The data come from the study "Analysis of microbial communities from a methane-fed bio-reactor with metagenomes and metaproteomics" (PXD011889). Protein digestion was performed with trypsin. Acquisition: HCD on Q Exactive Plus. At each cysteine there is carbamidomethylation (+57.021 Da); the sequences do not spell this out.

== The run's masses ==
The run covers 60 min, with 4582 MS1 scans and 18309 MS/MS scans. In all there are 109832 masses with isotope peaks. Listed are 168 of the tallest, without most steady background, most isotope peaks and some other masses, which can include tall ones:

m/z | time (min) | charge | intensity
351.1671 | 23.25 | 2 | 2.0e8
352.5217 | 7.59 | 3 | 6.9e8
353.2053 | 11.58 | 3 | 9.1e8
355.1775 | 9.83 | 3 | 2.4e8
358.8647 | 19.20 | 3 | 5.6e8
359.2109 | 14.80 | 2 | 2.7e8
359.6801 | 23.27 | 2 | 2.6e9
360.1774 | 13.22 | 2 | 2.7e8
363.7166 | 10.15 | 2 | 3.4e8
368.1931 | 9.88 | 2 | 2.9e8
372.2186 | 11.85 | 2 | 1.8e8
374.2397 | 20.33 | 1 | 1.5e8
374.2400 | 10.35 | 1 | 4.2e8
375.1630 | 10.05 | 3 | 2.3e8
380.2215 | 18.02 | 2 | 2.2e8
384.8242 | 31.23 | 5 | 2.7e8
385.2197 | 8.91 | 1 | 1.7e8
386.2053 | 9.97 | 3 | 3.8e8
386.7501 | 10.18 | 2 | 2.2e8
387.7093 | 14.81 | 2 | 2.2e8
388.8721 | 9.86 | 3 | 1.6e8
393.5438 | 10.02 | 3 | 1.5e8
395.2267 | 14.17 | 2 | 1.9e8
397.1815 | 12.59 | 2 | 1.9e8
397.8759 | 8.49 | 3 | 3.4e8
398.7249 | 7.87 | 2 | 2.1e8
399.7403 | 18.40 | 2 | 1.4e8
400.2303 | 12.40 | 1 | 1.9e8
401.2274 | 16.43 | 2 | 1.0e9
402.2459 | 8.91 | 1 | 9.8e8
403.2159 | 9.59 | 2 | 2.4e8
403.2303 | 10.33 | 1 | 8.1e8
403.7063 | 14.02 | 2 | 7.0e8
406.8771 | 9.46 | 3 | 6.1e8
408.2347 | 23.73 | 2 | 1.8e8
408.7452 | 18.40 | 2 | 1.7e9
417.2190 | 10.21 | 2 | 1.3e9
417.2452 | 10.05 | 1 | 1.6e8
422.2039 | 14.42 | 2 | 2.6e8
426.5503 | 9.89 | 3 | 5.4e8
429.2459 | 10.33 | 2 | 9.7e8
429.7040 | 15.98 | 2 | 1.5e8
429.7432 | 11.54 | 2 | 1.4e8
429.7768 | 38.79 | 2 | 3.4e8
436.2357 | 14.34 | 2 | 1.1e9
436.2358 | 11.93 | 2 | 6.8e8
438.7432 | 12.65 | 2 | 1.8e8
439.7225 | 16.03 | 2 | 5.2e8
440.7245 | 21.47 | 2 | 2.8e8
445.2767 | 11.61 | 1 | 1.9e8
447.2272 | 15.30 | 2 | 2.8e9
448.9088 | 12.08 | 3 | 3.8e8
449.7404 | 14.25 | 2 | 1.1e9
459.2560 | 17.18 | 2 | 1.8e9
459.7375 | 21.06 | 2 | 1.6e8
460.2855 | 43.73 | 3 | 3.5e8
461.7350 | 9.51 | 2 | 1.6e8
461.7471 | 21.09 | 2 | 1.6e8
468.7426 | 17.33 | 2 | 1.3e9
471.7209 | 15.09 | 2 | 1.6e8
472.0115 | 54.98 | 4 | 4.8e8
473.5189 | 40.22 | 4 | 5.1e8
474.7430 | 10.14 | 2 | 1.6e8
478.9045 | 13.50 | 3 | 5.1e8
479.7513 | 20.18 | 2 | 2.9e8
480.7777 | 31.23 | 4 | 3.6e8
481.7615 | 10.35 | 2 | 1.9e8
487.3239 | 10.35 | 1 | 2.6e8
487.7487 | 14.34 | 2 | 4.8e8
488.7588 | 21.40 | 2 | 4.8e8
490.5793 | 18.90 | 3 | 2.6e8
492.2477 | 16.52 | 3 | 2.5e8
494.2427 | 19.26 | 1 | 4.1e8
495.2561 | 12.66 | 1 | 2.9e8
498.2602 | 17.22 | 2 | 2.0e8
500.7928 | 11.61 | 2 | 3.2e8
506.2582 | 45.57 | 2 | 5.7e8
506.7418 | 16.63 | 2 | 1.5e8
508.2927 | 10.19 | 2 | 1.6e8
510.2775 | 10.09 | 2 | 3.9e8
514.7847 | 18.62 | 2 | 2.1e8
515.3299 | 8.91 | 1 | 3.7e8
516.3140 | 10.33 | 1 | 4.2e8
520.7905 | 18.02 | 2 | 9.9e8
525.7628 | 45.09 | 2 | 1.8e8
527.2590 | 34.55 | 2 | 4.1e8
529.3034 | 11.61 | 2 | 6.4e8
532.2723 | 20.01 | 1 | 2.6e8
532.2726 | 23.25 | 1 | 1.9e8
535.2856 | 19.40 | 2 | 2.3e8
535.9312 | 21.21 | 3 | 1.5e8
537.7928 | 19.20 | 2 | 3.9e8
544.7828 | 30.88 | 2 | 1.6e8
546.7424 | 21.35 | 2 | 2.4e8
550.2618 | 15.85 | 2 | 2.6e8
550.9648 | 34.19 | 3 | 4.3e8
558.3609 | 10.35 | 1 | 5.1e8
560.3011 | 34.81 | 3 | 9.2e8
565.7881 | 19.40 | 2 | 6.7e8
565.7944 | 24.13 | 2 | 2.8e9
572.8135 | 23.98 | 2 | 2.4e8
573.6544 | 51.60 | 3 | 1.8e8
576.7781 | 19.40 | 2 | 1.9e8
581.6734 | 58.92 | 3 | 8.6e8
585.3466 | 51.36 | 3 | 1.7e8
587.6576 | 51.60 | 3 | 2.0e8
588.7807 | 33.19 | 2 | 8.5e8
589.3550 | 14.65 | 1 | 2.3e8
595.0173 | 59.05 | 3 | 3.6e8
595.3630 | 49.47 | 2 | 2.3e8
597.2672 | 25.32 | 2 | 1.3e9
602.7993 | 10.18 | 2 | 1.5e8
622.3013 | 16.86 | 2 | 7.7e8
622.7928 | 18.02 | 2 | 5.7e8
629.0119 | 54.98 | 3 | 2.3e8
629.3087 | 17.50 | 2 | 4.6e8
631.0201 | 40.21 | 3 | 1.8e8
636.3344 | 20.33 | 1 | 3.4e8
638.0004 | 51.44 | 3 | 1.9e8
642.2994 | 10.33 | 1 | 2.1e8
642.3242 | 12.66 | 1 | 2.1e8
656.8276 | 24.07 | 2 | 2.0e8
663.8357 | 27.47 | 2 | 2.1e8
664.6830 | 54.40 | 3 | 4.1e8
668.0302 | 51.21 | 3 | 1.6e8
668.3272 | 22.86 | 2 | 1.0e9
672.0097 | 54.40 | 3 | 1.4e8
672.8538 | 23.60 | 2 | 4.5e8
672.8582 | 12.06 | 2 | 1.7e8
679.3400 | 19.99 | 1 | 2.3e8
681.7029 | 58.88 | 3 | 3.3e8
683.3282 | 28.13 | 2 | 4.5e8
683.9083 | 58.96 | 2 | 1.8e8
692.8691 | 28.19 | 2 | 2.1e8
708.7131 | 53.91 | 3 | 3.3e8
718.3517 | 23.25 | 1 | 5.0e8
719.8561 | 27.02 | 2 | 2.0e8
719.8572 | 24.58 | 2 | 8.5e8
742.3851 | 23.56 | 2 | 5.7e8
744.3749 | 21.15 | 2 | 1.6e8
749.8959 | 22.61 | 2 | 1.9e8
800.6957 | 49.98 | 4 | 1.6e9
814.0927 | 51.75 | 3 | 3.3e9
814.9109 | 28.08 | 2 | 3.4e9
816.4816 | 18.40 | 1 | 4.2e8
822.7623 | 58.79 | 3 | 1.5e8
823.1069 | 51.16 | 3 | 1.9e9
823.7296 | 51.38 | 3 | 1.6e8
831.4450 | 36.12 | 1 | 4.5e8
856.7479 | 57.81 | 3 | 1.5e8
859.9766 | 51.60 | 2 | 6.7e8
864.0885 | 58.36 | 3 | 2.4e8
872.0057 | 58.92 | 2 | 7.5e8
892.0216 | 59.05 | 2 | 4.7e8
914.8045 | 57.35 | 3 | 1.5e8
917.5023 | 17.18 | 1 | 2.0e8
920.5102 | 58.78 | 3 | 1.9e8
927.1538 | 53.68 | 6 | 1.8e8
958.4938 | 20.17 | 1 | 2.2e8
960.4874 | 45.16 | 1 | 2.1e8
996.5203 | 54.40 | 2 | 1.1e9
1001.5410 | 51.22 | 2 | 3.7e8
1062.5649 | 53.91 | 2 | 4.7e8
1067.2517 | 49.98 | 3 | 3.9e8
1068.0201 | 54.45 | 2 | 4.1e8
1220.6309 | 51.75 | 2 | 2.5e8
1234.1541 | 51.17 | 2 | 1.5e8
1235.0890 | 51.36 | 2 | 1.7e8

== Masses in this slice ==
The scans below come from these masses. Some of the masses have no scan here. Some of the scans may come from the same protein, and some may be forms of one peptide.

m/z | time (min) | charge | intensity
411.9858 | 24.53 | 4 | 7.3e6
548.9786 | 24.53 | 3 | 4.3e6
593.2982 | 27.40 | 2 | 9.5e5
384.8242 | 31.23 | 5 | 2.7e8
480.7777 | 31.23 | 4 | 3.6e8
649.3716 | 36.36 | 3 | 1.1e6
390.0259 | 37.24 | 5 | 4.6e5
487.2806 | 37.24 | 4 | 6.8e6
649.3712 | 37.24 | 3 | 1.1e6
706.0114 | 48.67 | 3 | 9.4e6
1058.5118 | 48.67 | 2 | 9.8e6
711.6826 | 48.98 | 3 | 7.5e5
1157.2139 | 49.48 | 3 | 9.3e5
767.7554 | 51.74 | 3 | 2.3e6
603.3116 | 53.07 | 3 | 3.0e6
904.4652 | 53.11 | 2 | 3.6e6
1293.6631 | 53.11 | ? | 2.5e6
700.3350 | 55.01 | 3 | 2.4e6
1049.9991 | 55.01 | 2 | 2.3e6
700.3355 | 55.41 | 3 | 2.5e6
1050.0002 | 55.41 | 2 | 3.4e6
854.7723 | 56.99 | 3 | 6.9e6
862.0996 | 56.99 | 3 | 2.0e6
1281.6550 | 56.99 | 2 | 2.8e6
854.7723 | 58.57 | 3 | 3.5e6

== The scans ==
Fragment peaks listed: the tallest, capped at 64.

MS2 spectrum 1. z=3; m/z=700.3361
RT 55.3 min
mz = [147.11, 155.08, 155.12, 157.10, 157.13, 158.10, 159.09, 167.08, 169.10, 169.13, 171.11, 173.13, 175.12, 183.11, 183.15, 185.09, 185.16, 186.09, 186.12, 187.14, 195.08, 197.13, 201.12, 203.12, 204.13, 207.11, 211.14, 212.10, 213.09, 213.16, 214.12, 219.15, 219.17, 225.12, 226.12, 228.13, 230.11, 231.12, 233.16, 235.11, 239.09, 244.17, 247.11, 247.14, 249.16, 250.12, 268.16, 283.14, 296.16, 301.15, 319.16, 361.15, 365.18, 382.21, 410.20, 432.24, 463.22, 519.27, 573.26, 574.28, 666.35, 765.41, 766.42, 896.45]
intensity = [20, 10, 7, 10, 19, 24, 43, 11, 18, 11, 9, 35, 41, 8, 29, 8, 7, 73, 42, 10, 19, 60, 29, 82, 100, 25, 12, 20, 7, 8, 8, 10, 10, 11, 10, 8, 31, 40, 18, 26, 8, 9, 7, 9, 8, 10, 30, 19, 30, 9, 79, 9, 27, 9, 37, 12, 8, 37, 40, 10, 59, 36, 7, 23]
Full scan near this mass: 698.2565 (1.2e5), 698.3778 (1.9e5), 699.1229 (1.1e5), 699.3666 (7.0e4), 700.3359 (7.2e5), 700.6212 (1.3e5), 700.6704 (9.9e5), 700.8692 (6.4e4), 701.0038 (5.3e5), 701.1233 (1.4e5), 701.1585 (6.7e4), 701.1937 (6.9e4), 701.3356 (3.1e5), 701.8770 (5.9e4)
Top hit: (pyro)-QLANYTQMGGGVMVFSLDGK
How sure: 99%
What each peak is:
147.11,y1
204.13,y2
319.16,y3
432.24,y4
519.27,y5
666.35,y6
765.41,y7
896.45,y8
225.12,b2
296.16,b3
410.20,b4
573.26,b5
186.12,y2-H2O
301.15,y3-H2O
207.11,b2-H2O
197.13,a2
268.16,a3
382.21,a4
157.10,internal GV
173.13,internal SL-CO
183.11,internal SL-H2O
186.09,internal AN
201.12,internal SL
203.12,internal VM-CO
212.10,internal TQ-H2O
214.12,internal GGV
219.15,internal VF-CO
230.11,internal TQ
231.12,internal VM
235.11,internal FS
247.14,internal VF
361.15,internal TQM
463.22,internal FSLD

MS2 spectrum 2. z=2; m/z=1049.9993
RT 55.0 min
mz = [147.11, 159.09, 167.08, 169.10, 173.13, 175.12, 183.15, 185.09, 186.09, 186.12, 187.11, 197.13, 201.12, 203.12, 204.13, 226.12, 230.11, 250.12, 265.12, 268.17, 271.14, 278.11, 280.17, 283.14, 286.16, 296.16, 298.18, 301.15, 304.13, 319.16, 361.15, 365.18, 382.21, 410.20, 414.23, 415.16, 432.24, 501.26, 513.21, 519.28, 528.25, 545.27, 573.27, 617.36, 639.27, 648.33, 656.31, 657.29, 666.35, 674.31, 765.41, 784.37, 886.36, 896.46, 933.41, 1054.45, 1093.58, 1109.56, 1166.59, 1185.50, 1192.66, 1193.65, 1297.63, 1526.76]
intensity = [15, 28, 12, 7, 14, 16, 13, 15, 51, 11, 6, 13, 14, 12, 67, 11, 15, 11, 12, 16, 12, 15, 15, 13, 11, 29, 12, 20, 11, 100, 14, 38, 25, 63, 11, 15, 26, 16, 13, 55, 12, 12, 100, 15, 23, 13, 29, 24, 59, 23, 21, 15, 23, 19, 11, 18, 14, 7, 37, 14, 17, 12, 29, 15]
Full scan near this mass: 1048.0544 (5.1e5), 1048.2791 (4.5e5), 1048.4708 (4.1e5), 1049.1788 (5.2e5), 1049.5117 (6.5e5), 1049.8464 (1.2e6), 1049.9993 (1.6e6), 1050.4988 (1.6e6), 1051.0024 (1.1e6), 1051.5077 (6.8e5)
The same neutral mass as scan 1, in a different charge state and at about the same time. The peaks in common include that scan's y1, y2, y3, y4, y5, y6, y7 and y8.
Top hit: (pyro)-QLANYTQMGGGVMVFSLDGK
How sure: 99%
What each peak is:
147.11,y1
204.13,y2
319.16,y3
432.24,y4
519.28,y5
666.35,y6
765.41,y7
896.46,y8
1109.56,y11
1166.59,y12
1297.63,y13
296.16,b3
410.20,b4
573.27,b5
674.31,b6
933.41,b8
186.12,y2-H2O
187.11,y2-NH3
301.15,y3-H2O
414.23,y4-H2O
648.33,y6-H2O
656.31,b6-H2O
657.29,b6-NH3
784.37,b7-H2O
197.13,a2
268.17,a3
382.21,a4
545.27,a5
173.13,internal SL-CO
186.09,internal AN
201.12,internal SL
230.11,internal TQ
250.12,internal NY-CO
265.12,internal YT
271.14,internal GGGV
278.11,internal NY

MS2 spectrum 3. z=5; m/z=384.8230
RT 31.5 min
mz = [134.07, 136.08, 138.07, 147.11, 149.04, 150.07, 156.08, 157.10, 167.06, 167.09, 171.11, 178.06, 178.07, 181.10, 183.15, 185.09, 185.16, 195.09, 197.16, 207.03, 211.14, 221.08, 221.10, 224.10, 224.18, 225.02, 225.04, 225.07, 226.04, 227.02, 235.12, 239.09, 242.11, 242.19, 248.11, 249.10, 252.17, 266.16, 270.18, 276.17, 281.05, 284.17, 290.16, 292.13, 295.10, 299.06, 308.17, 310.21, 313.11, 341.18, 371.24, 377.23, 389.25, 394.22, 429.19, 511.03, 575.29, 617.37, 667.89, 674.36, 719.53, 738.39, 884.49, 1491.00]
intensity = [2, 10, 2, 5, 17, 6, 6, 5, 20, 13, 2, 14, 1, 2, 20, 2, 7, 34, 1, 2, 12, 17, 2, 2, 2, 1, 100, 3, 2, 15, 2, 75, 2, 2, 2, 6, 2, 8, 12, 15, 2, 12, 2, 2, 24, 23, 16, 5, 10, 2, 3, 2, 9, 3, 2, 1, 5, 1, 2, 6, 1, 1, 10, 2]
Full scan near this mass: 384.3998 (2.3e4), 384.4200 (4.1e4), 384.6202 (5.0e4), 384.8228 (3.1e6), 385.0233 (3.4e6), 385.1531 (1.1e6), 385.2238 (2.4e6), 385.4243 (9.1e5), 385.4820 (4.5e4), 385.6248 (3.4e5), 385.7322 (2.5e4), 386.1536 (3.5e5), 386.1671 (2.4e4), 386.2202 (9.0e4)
Top hit: FKLPSGVIGHPIVYQHK
How sure: 90%
What each peak is:
147.11,y1
284.17,y2
575.29,y4
674.36,y5
394.22,y6++
884.49,y7
276.17,b2
389.25,b3
266.16,y2-H2O
371.24,b3-H2O
136.08,immonium Y

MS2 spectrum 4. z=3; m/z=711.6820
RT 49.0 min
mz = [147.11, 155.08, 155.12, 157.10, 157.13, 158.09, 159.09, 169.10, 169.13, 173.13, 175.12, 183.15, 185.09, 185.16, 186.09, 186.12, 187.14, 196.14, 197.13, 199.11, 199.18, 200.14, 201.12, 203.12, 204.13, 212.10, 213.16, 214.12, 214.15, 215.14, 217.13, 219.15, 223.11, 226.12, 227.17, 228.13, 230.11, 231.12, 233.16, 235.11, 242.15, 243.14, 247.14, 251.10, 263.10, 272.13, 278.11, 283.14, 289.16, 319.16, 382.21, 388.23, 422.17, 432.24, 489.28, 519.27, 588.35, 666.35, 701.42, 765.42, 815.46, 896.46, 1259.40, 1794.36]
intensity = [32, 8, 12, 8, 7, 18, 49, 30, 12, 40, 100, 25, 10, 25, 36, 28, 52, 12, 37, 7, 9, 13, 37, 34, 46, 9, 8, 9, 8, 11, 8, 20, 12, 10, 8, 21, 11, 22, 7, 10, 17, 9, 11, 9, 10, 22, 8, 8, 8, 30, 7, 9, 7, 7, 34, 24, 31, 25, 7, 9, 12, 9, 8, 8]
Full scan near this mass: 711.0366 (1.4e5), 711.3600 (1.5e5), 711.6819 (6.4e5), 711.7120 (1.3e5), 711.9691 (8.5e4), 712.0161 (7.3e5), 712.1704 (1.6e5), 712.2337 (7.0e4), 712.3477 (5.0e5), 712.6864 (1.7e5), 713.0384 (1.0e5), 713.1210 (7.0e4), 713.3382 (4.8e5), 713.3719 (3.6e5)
Top hit: QLANYTQM(ox)GGGVMVFSLDGK via the M+1 peak
How sure: 80%
Alternative assignments: QLANYTQMGGGVM(ox)VFSLDGK via the M+1 peak, probability 5%; other, probability 15%
These differ only in where the modification sits.
What each peak is, taking the likeliest candidate:
147.11,y1
204.13,y2
319.16,y3
432.24,y4
519.27,y5
666.35,y6
765.42,y7
896.46,y8
242.15,b2
186.12,y2-H2O
214.15,a2

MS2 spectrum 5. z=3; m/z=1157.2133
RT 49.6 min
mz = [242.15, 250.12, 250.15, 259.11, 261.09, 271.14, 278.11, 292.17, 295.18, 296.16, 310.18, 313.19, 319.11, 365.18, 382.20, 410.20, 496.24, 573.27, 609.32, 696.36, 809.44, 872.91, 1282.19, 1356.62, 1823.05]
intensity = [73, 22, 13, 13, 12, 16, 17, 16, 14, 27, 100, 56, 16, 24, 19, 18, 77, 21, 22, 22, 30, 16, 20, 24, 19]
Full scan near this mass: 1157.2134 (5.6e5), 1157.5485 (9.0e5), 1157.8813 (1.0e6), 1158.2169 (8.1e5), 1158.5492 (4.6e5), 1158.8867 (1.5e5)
Top hit: no confident match

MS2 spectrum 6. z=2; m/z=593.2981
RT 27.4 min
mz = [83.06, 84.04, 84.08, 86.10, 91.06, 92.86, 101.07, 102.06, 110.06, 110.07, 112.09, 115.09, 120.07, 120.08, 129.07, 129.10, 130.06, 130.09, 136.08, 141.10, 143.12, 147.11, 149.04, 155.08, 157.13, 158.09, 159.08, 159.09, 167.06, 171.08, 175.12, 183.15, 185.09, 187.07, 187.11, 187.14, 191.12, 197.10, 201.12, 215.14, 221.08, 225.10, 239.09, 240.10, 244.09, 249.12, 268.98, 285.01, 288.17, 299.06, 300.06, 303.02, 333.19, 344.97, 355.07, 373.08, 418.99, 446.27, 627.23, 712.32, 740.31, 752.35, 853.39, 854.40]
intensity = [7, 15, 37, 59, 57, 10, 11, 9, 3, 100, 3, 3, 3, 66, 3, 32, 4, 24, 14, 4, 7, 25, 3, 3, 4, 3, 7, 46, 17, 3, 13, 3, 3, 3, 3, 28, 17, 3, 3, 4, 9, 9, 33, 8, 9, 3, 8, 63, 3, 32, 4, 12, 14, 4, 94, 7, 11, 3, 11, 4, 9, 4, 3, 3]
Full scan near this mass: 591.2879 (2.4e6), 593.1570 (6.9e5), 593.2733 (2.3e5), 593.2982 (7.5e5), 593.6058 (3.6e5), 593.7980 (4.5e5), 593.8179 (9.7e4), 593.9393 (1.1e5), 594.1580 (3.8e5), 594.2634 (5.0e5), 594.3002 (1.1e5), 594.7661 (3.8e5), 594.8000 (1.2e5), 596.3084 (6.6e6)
Top hit: HSDTGELLWK
How sure: 95%
What each peak is:
147.11,y1
333.19,y2
446.27,y3
225.10,b2
627.23,b6
740.31,b7
853.39,b8
129.10,y1-H2O
130.09,y1-NH3
197.10,a2
712.32,a7
84.04,immonium E-H2O
84.08,immonium K-NH3
86.10,immonium L/I
102.06,immonium E
110.07,immonium H
159.09,immonium W
854.40,b8 isotope

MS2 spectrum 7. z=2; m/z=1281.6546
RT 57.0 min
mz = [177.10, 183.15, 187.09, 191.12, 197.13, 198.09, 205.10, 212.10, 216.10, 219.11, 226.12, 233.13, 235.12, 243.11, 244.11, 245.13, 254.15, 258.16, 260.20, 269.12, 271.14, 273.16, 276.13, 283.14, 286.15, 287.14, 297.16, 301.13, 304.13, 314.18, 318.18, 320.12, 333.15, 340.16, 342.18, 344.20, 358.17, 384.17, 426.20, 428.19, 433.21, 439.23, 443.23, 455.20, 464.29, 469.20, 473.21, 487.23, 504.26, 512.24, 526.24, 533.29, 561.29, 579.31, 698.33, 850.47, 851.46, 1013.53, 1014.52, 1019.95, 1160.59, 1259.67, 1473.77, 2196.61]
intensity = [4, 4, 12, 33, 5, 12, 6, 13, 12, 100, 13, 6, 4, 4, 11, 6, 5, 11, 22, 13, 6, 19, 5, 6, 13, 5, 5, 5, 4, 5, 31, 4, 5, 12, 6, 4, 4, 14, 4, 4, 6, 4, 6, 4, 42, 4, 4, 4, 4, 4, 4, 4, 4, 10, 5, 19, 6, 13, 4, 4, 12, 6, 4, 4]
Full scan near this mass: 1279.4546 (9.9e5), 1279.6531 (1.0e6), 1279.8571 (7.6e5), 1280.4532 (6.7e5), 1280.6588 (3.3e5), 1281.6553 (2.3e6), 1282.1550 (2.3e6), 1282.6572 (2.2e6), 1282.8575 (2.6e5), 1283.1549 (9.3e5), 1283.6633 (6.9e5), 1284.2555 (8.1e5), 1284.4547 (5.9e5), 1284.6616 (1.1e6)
Top hit: FAVWGGTAATAGNVVFYGTLDGFIK
How sure: 99%
What each peak is:
260.20,y2
464.29,y4
579.31,y5
850.47,y8
1013.53,y9
1160.59,y10
1259.67,y11
851.46,y16++
219.11,b2
318.18,b3
504.26,b4
561.29,b5
191.12,a2
533.29,a5
177.10,internal GF-CO
198.09,internal GGT-H2O
205.10,internal GF
216.10,internal GGT
243.11,internal AGN
244.11,internal WG
258.16,internal VW-CO
271.14,internal GNV
286.15,internal VW
287.14,internal GGTA
301.13,internal WGG
320.12,internal DGF
342.18,internal AGNV
433.21,internal LDGF

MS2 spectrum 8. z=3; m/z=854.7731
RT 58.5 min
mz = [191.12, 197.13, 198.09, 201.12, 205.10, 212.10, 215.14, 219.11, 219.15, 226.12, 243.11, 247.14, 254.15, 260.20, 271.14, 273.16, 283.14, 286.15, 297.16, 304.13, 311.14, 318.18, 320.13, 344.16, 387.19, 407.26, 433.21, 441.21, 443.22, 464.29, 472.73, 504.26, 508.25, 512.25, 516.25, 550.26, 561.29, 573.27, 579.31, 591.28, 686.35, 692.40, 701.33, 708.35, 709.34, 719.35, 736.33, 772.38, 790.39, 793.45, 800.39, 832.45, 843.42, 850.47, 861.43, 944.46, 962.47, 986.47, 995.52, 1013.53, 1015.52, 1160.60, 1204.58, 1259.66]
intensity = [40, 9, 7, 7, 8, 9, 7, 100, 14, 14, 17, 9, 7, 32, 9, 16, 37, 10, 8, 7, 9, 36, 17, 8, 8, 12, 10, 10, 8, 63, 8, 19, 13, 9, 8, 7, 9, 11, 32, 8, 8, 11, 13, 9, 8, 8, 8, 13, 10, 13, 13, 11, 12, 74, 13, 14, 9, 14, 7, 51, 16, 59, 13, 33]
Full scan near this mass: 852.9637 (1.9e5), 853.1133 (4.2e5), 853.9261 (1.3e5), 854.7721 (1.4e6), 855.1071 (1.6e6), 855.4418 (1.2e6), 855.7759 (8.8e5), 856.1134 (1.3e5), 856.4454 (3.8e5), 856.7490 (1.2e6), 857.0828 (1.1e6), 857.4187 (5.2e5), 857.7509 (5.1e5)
The same neutral mass as scan 7, in a different charge state, but 2 min later. The peaks in common include that scan's b4, y2, y4, y5, y8, y9, y10 and y11.
Top hit: FAVWGGTAATAGNVVFYGTLDGFIK
How sure: 99%
What each peak is:
260.20,y2
407.26,y3
464.29,y4
579.31,y5
692.40,y6
793.45,y7
850.47,y8
1013.53,y9
1160.60,y10
1259.66,y11
219.11,b2
318.18,b3
504.26,b4
719.35,b7
790.39,b8
861.43,b9
962.47,b10
1204.58,b13
832.45,y8-H2O
995.52,y9-H2O
772.38,b8-H2O
843.42,b9-H2O
944.46,b10-H2O
191.12,a2
197.13,internal TL-H2O
205.10,internal GF
215.14,internal TL
243.11,internal AGN
247.14,internal VF
271.14,internal GNV
283.14,internal FY-CO
286.15,internal VW
311.14,internal FY
320.13,internal DGF
344.16,internal TAGN
433.21,internal LDGF

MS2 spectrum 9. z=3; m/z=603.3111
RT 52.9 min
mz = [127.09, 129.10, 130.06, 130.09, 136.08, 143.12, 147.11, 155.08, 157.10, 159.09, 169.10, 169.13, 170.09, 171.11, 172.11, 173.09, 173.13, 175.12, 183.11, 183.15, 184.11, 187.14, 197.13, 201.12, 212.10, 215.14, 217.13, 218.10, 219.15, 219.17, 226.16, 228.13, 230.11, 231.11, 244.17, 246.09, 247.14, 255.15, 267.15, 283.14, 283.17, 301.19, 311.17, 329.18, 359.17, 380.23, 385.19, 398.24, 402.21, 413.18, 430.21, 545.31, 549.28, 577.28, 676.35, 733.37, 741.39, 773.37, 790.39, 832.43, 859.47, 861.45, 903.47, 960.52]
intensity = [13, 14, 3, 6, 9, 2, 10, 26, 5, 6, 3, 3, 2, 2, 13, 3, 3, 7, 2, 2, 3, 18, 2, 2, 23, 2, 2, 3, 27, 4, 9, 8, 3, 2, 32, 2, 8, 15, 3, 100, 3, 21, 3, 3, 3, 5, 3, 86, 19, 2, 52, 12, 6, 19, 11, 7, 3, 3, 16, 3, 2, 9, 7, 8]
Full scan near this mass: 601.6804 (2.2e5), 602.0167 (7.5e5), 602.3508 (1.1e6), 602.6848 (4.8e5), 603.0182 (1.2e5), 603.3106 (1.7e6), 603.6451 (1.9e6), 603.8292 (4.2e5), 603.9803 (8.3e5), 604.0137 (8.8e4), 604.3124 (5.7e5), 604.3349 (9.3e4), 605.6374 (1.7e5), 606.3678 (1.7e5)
Top hit: (+26)-AGQFFVGATLNMFPGPK
How sure: 90%
What each peak is:
147.11,y1
244.17,y2
301.19,y3
398.24,y4
545.31,y5
790.39,y7
903.47,y8
155.08,b2
283.14,b3
430.21,b4
577.28,b5
676.35,b6
733.37,b7
129.10,y1-H2O
130.09,y1-NH3
226.16,y2-H2O
380.23,y4-H2O
773.37,y7-NH3
413.18,b4-NH3
127.09,a2
255.15,a3
402.21,a4
549.28,a5
157.10,internal VG
173.09,internal AT
187.14,internal TL-CO
197.13,internal TL-H2O
212.10,internal GAT-H2O
215.14,internal TL
218.10,internal NM-CO
219.15,internal FV-CO
228.13,internal LN
230.11,internal GAT
246.09,internal NM
247.14,internal FV
311.17,internal TLN-H2O
329.18,internal TLN
359.17,internal LNM

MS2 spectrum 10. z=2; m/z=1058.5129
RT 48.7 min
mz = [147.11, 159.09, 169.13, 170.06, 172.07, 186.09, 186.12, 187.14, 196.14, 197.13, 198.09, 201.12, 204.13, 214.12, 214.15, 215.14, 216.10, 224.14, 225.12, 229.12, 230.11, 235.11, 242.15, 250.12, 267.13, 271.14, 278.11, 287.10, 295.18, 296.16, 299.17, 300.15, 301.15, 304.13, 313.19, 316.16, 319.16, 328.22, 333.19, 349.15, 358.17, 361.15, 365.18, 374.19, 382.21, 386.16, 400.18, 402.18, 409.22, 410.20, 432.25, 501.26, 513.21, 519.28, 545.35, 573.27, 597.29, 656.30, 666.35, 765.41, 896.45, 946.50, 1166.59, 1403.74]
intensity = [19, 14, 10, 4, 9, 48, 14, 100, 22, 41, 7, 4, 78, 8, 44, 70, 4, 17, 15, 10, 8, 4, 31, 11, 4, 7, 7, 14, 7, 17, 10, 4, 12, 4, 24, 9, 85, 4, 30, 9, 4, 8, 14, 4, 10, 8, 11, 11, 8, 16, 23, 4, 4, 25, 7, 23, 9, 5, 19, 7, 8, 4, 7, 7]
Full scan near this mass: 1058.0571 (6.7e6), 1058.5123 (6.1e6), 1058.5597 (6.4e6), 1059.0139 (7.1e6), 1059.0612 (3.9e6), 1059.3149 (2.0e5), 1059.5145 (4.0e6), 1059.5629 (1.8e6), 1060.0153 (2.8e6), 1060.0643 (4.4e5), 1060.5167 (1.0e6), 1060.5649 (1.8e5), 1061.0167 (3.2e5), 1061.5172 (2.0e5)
Compared with scan 1, the neutral mass is about 17.02 Da heavier. Shared peaks include scan 1's y1, y2, y3, y4, y5, y6, y7 and y8. Shifted by that mass: that scan's b2 to 242.15, b3 to 313.19.
Top hit: QLANYTQMGGGVMVFSLDGK
How sure: 99%
What each peak is:
147.11,y1
204.13,y2
319.16,y3
432.25,y4
519.28,y5
666.35,y6
765.41,y7
896.45,y8
1166.59,y12
242.15,b2
313.19,b3
186.12,y2-H2O
301.15,y3-H2O
224.14,b2-H2O
225.12,b2-NH3
295.18,b3-H2O
296.16,b3-NH3
409.22,b4-H2O
410.20,b4-NH3
573.27,b5-NH3
214.15,a2
172.07,internal GGG
186.09,internal AN
201.12,internal SL
214.12,internal GGV
229.12,internal LD
230.11,internal TQ
235.11,internal FS
250.12,internal NY-CO
271.14,internal GGGV
278.11,internal NY
299.17,internal LAN
349.15,internal ANY
361.15,internal TQM

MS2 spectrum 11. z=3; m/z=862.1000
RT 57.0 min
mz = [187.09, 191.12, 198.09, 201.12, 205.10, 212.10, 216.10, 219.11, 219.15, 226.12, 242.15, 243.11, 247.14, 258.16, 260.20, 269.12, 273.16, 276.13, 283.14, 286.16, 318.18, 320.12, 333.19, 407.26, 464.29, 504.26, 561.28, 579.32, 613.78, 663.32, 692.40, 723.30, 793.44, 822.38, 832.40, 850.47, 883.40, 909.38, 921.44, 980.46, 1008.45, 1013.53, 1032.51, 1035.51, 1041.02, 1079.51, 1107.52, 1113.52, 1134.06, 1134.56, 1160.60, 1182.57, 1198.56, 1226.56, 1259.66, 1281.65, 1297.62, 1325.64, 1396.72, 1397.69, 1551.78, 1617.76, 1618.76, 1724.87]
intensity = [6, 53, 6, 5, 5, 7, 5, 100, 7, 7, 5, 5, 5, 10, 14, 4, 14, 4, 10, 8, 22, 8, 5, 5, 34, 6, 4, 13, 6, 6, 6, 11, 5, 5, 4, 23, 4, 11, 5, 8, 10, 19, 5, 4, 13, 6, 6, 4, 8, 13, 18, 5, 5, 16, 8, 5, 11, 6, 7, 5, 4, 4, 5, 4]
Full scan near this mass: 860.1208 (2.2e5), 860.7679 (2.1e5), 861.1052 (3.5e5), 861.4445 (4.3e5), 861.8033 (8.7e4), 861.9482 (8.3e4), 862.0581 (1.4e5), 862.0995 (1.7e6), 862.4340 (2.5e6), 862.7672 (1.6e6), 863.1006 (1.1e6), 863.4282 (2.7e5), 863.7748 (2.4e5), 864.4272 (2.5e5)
Top hit: unknown

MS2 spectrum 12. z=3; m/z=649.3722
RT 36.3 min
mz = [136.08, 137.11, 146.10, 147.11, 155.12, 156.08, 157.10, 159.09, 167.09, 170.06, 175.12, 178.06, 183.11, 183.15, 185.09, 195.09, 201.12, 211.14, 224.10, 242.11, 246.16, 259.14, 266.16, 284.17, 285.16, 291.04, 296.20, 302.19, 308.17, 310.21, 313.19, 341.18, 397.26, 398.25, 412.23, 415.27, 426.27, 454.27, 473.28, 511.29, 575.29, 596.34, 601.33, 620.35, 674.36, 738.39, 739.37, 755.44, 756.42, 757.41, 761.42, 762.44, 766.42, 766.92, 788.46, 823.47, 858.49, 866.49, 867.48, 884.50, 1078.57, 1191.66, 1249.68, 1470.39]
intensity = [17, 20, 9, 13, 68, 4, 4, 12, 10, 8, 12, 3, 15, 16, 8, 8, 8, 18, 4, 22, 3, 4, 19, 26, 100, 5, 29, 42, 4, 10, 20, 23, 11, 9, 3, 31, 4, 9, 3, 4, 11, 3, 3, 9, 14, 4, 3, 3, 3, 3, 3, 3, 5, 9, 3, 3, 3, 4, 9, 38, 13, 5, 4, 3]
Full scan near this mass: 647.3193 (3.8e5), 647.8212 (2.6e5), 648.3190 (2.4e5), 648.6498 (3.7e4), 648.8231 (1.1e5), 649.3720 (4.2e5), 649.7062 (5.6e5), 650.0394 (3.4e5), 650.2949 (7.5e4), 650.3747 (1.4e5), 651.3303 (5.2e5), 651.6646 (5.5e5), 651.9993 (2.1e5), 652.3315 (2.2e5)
Relative to scan 3, this peptide measures about 26.02 Da heavier. Shared peaks include that scan's y1, y2, y4, y5 and y7. Shifted by that mass: that scan's b2 to 302.19, b3 to 415.27.
Top hit: (+26)-FKLPSGVIGHPIVYQHK
How sure: 80%
Alternative assignments: other, probability 20%
What each peak is:
147.11,y1
284.17,y2
412.23,y3
575.29,y4
674.36,y5
884.50,y7
511.29,y8++
1078.57,y9
1191.66,y10
596.34,y10++
766.42,y14++
302.19,b2
415.27,b3
755.44,b7
266.16,y2-H2O
867.48,y7-NH3
757.41,y14-H2O++
285.16,b2-NH3
397.26,b3-H2O
398.25,b3-NH3
454.27,b9-H2O++
823.47,b15-NH3++
146.10,a1
157.10,internal GV
167.09,internal GH-CO
183.15,internal LP-CO
185.09,internal PS
195.09,internal GH
211.14,internal LP
224.10,internal PSG-H2O
242.11,internal PSG
308.17,internal IGH
310.21,internal PIV
341.18,internal PSGV
426.27,internal KLPS
601.33,internal PIVYQ
738.39,internal PIVYQH
136.08,immonium Y

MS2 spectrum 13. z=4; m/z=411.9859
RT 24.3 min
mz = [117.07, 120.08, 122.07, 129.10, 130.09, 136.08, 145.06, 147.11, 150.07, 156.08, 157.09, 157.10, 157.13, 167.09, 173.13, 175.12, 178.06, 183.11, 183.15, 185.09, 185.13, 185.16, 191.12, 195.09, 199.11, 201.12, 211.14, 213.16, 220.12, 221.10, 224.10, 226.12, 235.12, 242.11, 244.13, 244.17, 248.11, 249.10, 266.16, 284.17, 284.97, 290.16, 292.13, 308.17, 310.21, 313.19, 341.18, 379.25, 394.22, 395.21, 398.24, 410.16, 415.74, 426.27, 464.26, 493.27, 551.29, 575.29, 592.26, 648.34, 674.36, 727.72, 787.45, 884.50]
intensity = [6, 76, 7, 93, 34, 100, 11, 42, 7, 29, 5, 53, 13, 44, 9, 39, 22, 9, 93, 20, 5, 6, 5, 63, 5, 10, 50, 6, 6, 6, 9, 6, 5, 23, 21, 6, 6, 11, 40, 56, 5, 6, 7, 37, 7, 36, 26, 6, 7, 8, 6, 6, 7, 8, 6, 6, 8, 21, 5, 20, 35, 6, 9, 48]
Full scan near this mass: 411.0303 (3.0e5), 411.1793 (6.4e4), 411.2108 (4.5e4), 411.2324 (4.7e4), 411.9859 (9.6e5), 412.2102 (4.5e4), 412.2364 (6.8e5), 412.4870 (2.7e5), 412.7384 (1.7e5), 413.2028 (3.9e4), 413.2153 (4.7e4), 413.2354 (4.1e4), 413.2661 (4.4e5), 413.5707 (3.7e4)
Compared with scan 3, this peptide measures about 275.16 Da lighter. The peaks in common include that scan's y1, y2, y4, y5, y6++ and y7.
Top hit: LPSGVIGHPIVYQHK
How sure: 99%
What each peak is:
147.11,y1
284.17,y2
575.29,y4
674.36,y5
787.45,y6
394.22,y6++
884.50,y7
211.14,b2
129.10,y1-H2O
130.09,y1-NH3
266.16,y2-H2O
395.21,y3-NH3
183.15,a2
224.10,internal PSG-H2O
226.12,internal SGV-H2O
242.11,internal PSG
244.13,internal SGV
308.17,internal IGH
310.21,internal PIV
341.18,internal PSGV
136.08,immonium Y

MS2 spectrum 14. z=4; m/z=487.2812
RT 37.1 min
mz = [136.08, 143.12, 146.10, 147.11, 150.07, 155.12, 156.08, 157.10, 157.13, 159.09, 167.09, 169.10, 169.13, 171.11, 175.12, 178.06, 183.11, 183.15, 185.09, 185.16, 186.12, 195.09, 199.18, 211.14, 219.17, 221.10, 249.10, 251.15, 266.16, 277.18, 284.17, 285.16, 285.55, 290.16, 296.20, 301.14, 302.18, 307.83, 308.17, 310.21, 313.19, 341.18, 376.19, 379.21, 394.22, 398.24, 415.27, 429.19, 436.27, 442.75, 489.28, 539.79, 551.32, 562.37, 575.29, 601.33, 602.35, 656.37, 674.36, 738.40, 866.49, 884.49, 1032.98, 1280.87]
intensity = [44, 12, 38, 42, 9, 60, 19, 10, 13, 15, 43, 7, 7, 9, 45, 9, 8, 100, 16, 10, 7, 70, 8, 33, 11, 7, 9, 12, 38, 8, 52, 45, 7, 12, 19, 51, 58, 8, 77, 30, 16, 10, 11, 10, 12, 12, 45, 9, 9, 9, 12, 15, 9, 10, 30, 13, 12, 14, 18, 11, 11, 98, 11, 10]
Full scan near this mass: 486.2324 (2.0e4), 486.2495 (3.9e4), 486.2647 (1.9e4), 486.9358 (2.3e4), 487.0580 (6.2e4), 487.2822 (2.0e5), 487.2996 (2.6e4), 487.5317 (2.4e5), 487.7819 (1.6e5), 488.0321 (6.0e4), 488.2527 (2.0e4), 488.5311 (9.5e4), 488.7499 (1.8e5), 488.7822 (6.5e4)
Compared with scan 3, this peptide measures about 26.02 Da heavier. The peaks in common include scan 3's y1, y2, y4, y5, y6++ and y7. Shifted by that mass: scan 3's b2 to 302.18, b3 to 415.27.
Top hit: (+26)-FKLPSGVIGHPIVYQHK
How sure: 85%
Alternative assignments: other, probability 15%
What each peak is:
147.11,y1
284.17,y2
575.29,y4
674.36,y5
394.22,y6++
884.49,y7
442.75,y7++
341.18,y8+++
539.79,y9++
302.18,b2
415.27,b3
656.37,b6
266.16,y2-H2O
285.16,b2-NH3
398.24,b3-NH3
146.10,a1
308.17,internal IGH
310.21,internal PIV
601.33,internal PIVYQ
136.08,immonium Y

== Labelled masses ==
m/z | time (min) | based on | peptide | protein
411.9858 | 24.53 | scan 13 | LPSGVIGHPIVYQHK | PQQ-dependent dehydrogenase, methanol/ethanol family (A0ABX6EHT5)
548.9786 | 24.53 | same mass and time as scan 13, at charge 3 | LPSGVIGHPIVYQHK | PQQ-dependent dehydrogenase, methanol/ethanol family (A0ABX6EHT5)
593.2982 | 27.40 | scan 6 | HSDTGELLWK | PQQ-dependent dehydrogenase, methanol/ethanol family (A0ABX6EHT5)
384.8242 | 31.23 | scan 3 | FKLPSGVIGHPIVYQHK | PQQ-dependent dehydrogenase, methanol/ethanol family (A0ABX6EHT5)
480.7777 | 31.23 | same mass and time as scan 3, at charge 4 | FKLPSGVIGHPIVYQHK | PQQ-dependent dehydrogenase, methanol/ethanol family (A0ABX6EHT5)
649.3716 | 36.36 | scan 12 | (+26)-FKLPSGVIGHPIVYQHK (uncertain) | PQQ-dependent dehydrogenase, methanol/ethanol family (A0ABX6EHT5), if the peptide is right
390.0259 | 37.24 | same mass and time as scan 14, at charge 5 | (+26)-FKLPSGVIGHPIVYQHK | PQQ-dependent dehydrogenase, methanol/ethanol family (A0ABX6EHT5)
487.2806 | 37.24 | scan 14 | (+26)-FKLPSGVIGHPIVYQHK | PQQ-dependent dehydrogenase, methanol/ethanol family (A0ABX6EHT5)
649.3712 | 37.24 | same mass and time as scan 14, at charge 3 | (+26)-FKLPSGVIGHPIVYQHK | PQQ-dependent dehydrogenase, methanol/ethanol family (A0ABX6EHT5)
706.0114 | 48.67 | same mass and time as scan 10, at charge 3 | QLANYTQMGGGVMVFSLDGK | PQQ-dependent dehydrogenase, methanol/ethanol family (A0ABX6EHT5)
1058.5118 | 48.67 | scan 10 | QLANYTQMGGGVMVFSLDGK | PQQ-dependent dehydrogenase, methanol/ethanol family (A0ABX6EHT5)
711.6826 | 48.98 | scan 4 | QLANYTQM(ox)GGGVMVFSLDGK via the M+1 peak (site uncertain) | PQQ-dependent dehydrogenase, methanol/ethanol family (A0ABX6EHT5)
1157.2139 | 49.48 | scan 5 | no label | -
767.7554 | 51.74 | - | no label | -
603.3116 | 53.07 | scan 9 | (+26)-AGQFFVGATLNMFPGPK | PQQ-dependent dehydrogenase, methanol/ethanol family (A0ABX6EHT5)
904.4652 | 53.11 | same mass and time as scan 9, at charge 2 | (+26)-AGQFFVGATLNMFPGPK | PQQ-dependent dehydrogenase, methanol/ethanol family (A0ABX6EHT5)
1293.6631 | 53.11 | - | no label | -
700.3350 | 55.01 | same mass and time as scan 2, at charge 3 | (pyro)-QLANYTQMGGGVMVFSLDGK | PQQ-dependent dehydrogenase, methanol/ethanol family (A0ABX6EHT5)
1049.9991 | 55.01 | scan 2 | (pyro)-QLANYTQMGGGVMVFSLDGK | PQQ-dependent dehydrogenase, methanol/ethanol family (A0ABX6EHT5)
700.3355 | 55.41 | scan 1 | (pyro)-QLANYTQMGGGVMVFSLDGK | PQQ-dependent dehydrogenase, methanol/ethanol family (A0ABX6EHT5)
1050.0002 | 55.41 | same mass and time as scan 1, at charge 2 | (pyro)-QLANYTQMGGGVMVFSLDGK | PQQ-dependent dehydrogenase, methanol/ethanol family (A0ABX6EHT5)
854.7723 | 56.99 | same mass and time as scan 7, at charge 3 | FAVWGGTAATAGNVVFYGTLDGFIK | PQQ-dependent dehydrogenase, methanol/ethanol family (A0ABX6EHT5)
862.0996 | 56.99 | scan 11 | no label | -
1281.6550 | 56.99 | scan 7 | FAVWGGTAATAGNVVFYGTLDGFIK | PQQ-dependent dehydrogenase, methanol/ethanol family (A0ABX6EHT5)
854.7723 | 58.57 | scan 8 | FAVWGGTAATAGNVVFYGTLDGFIK | PQQ-dependent dehydrogenase, methanol/ethanol family (A0ABX6EHT5)

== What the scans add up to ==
- Scans 1, 2, 3, 4, 6, 7, 8, 9, 10, 13 and 14: 6 peptides of PQQ-dependent dehydrogenase, methanol/ethanol family (F7D13_08115, A0ABX6EHT5, Methylocystis rosea). These scans cover residues 454-470, 500-524, 527-553 and 591-610 of its 624 residues. Scan 12 may belong here too.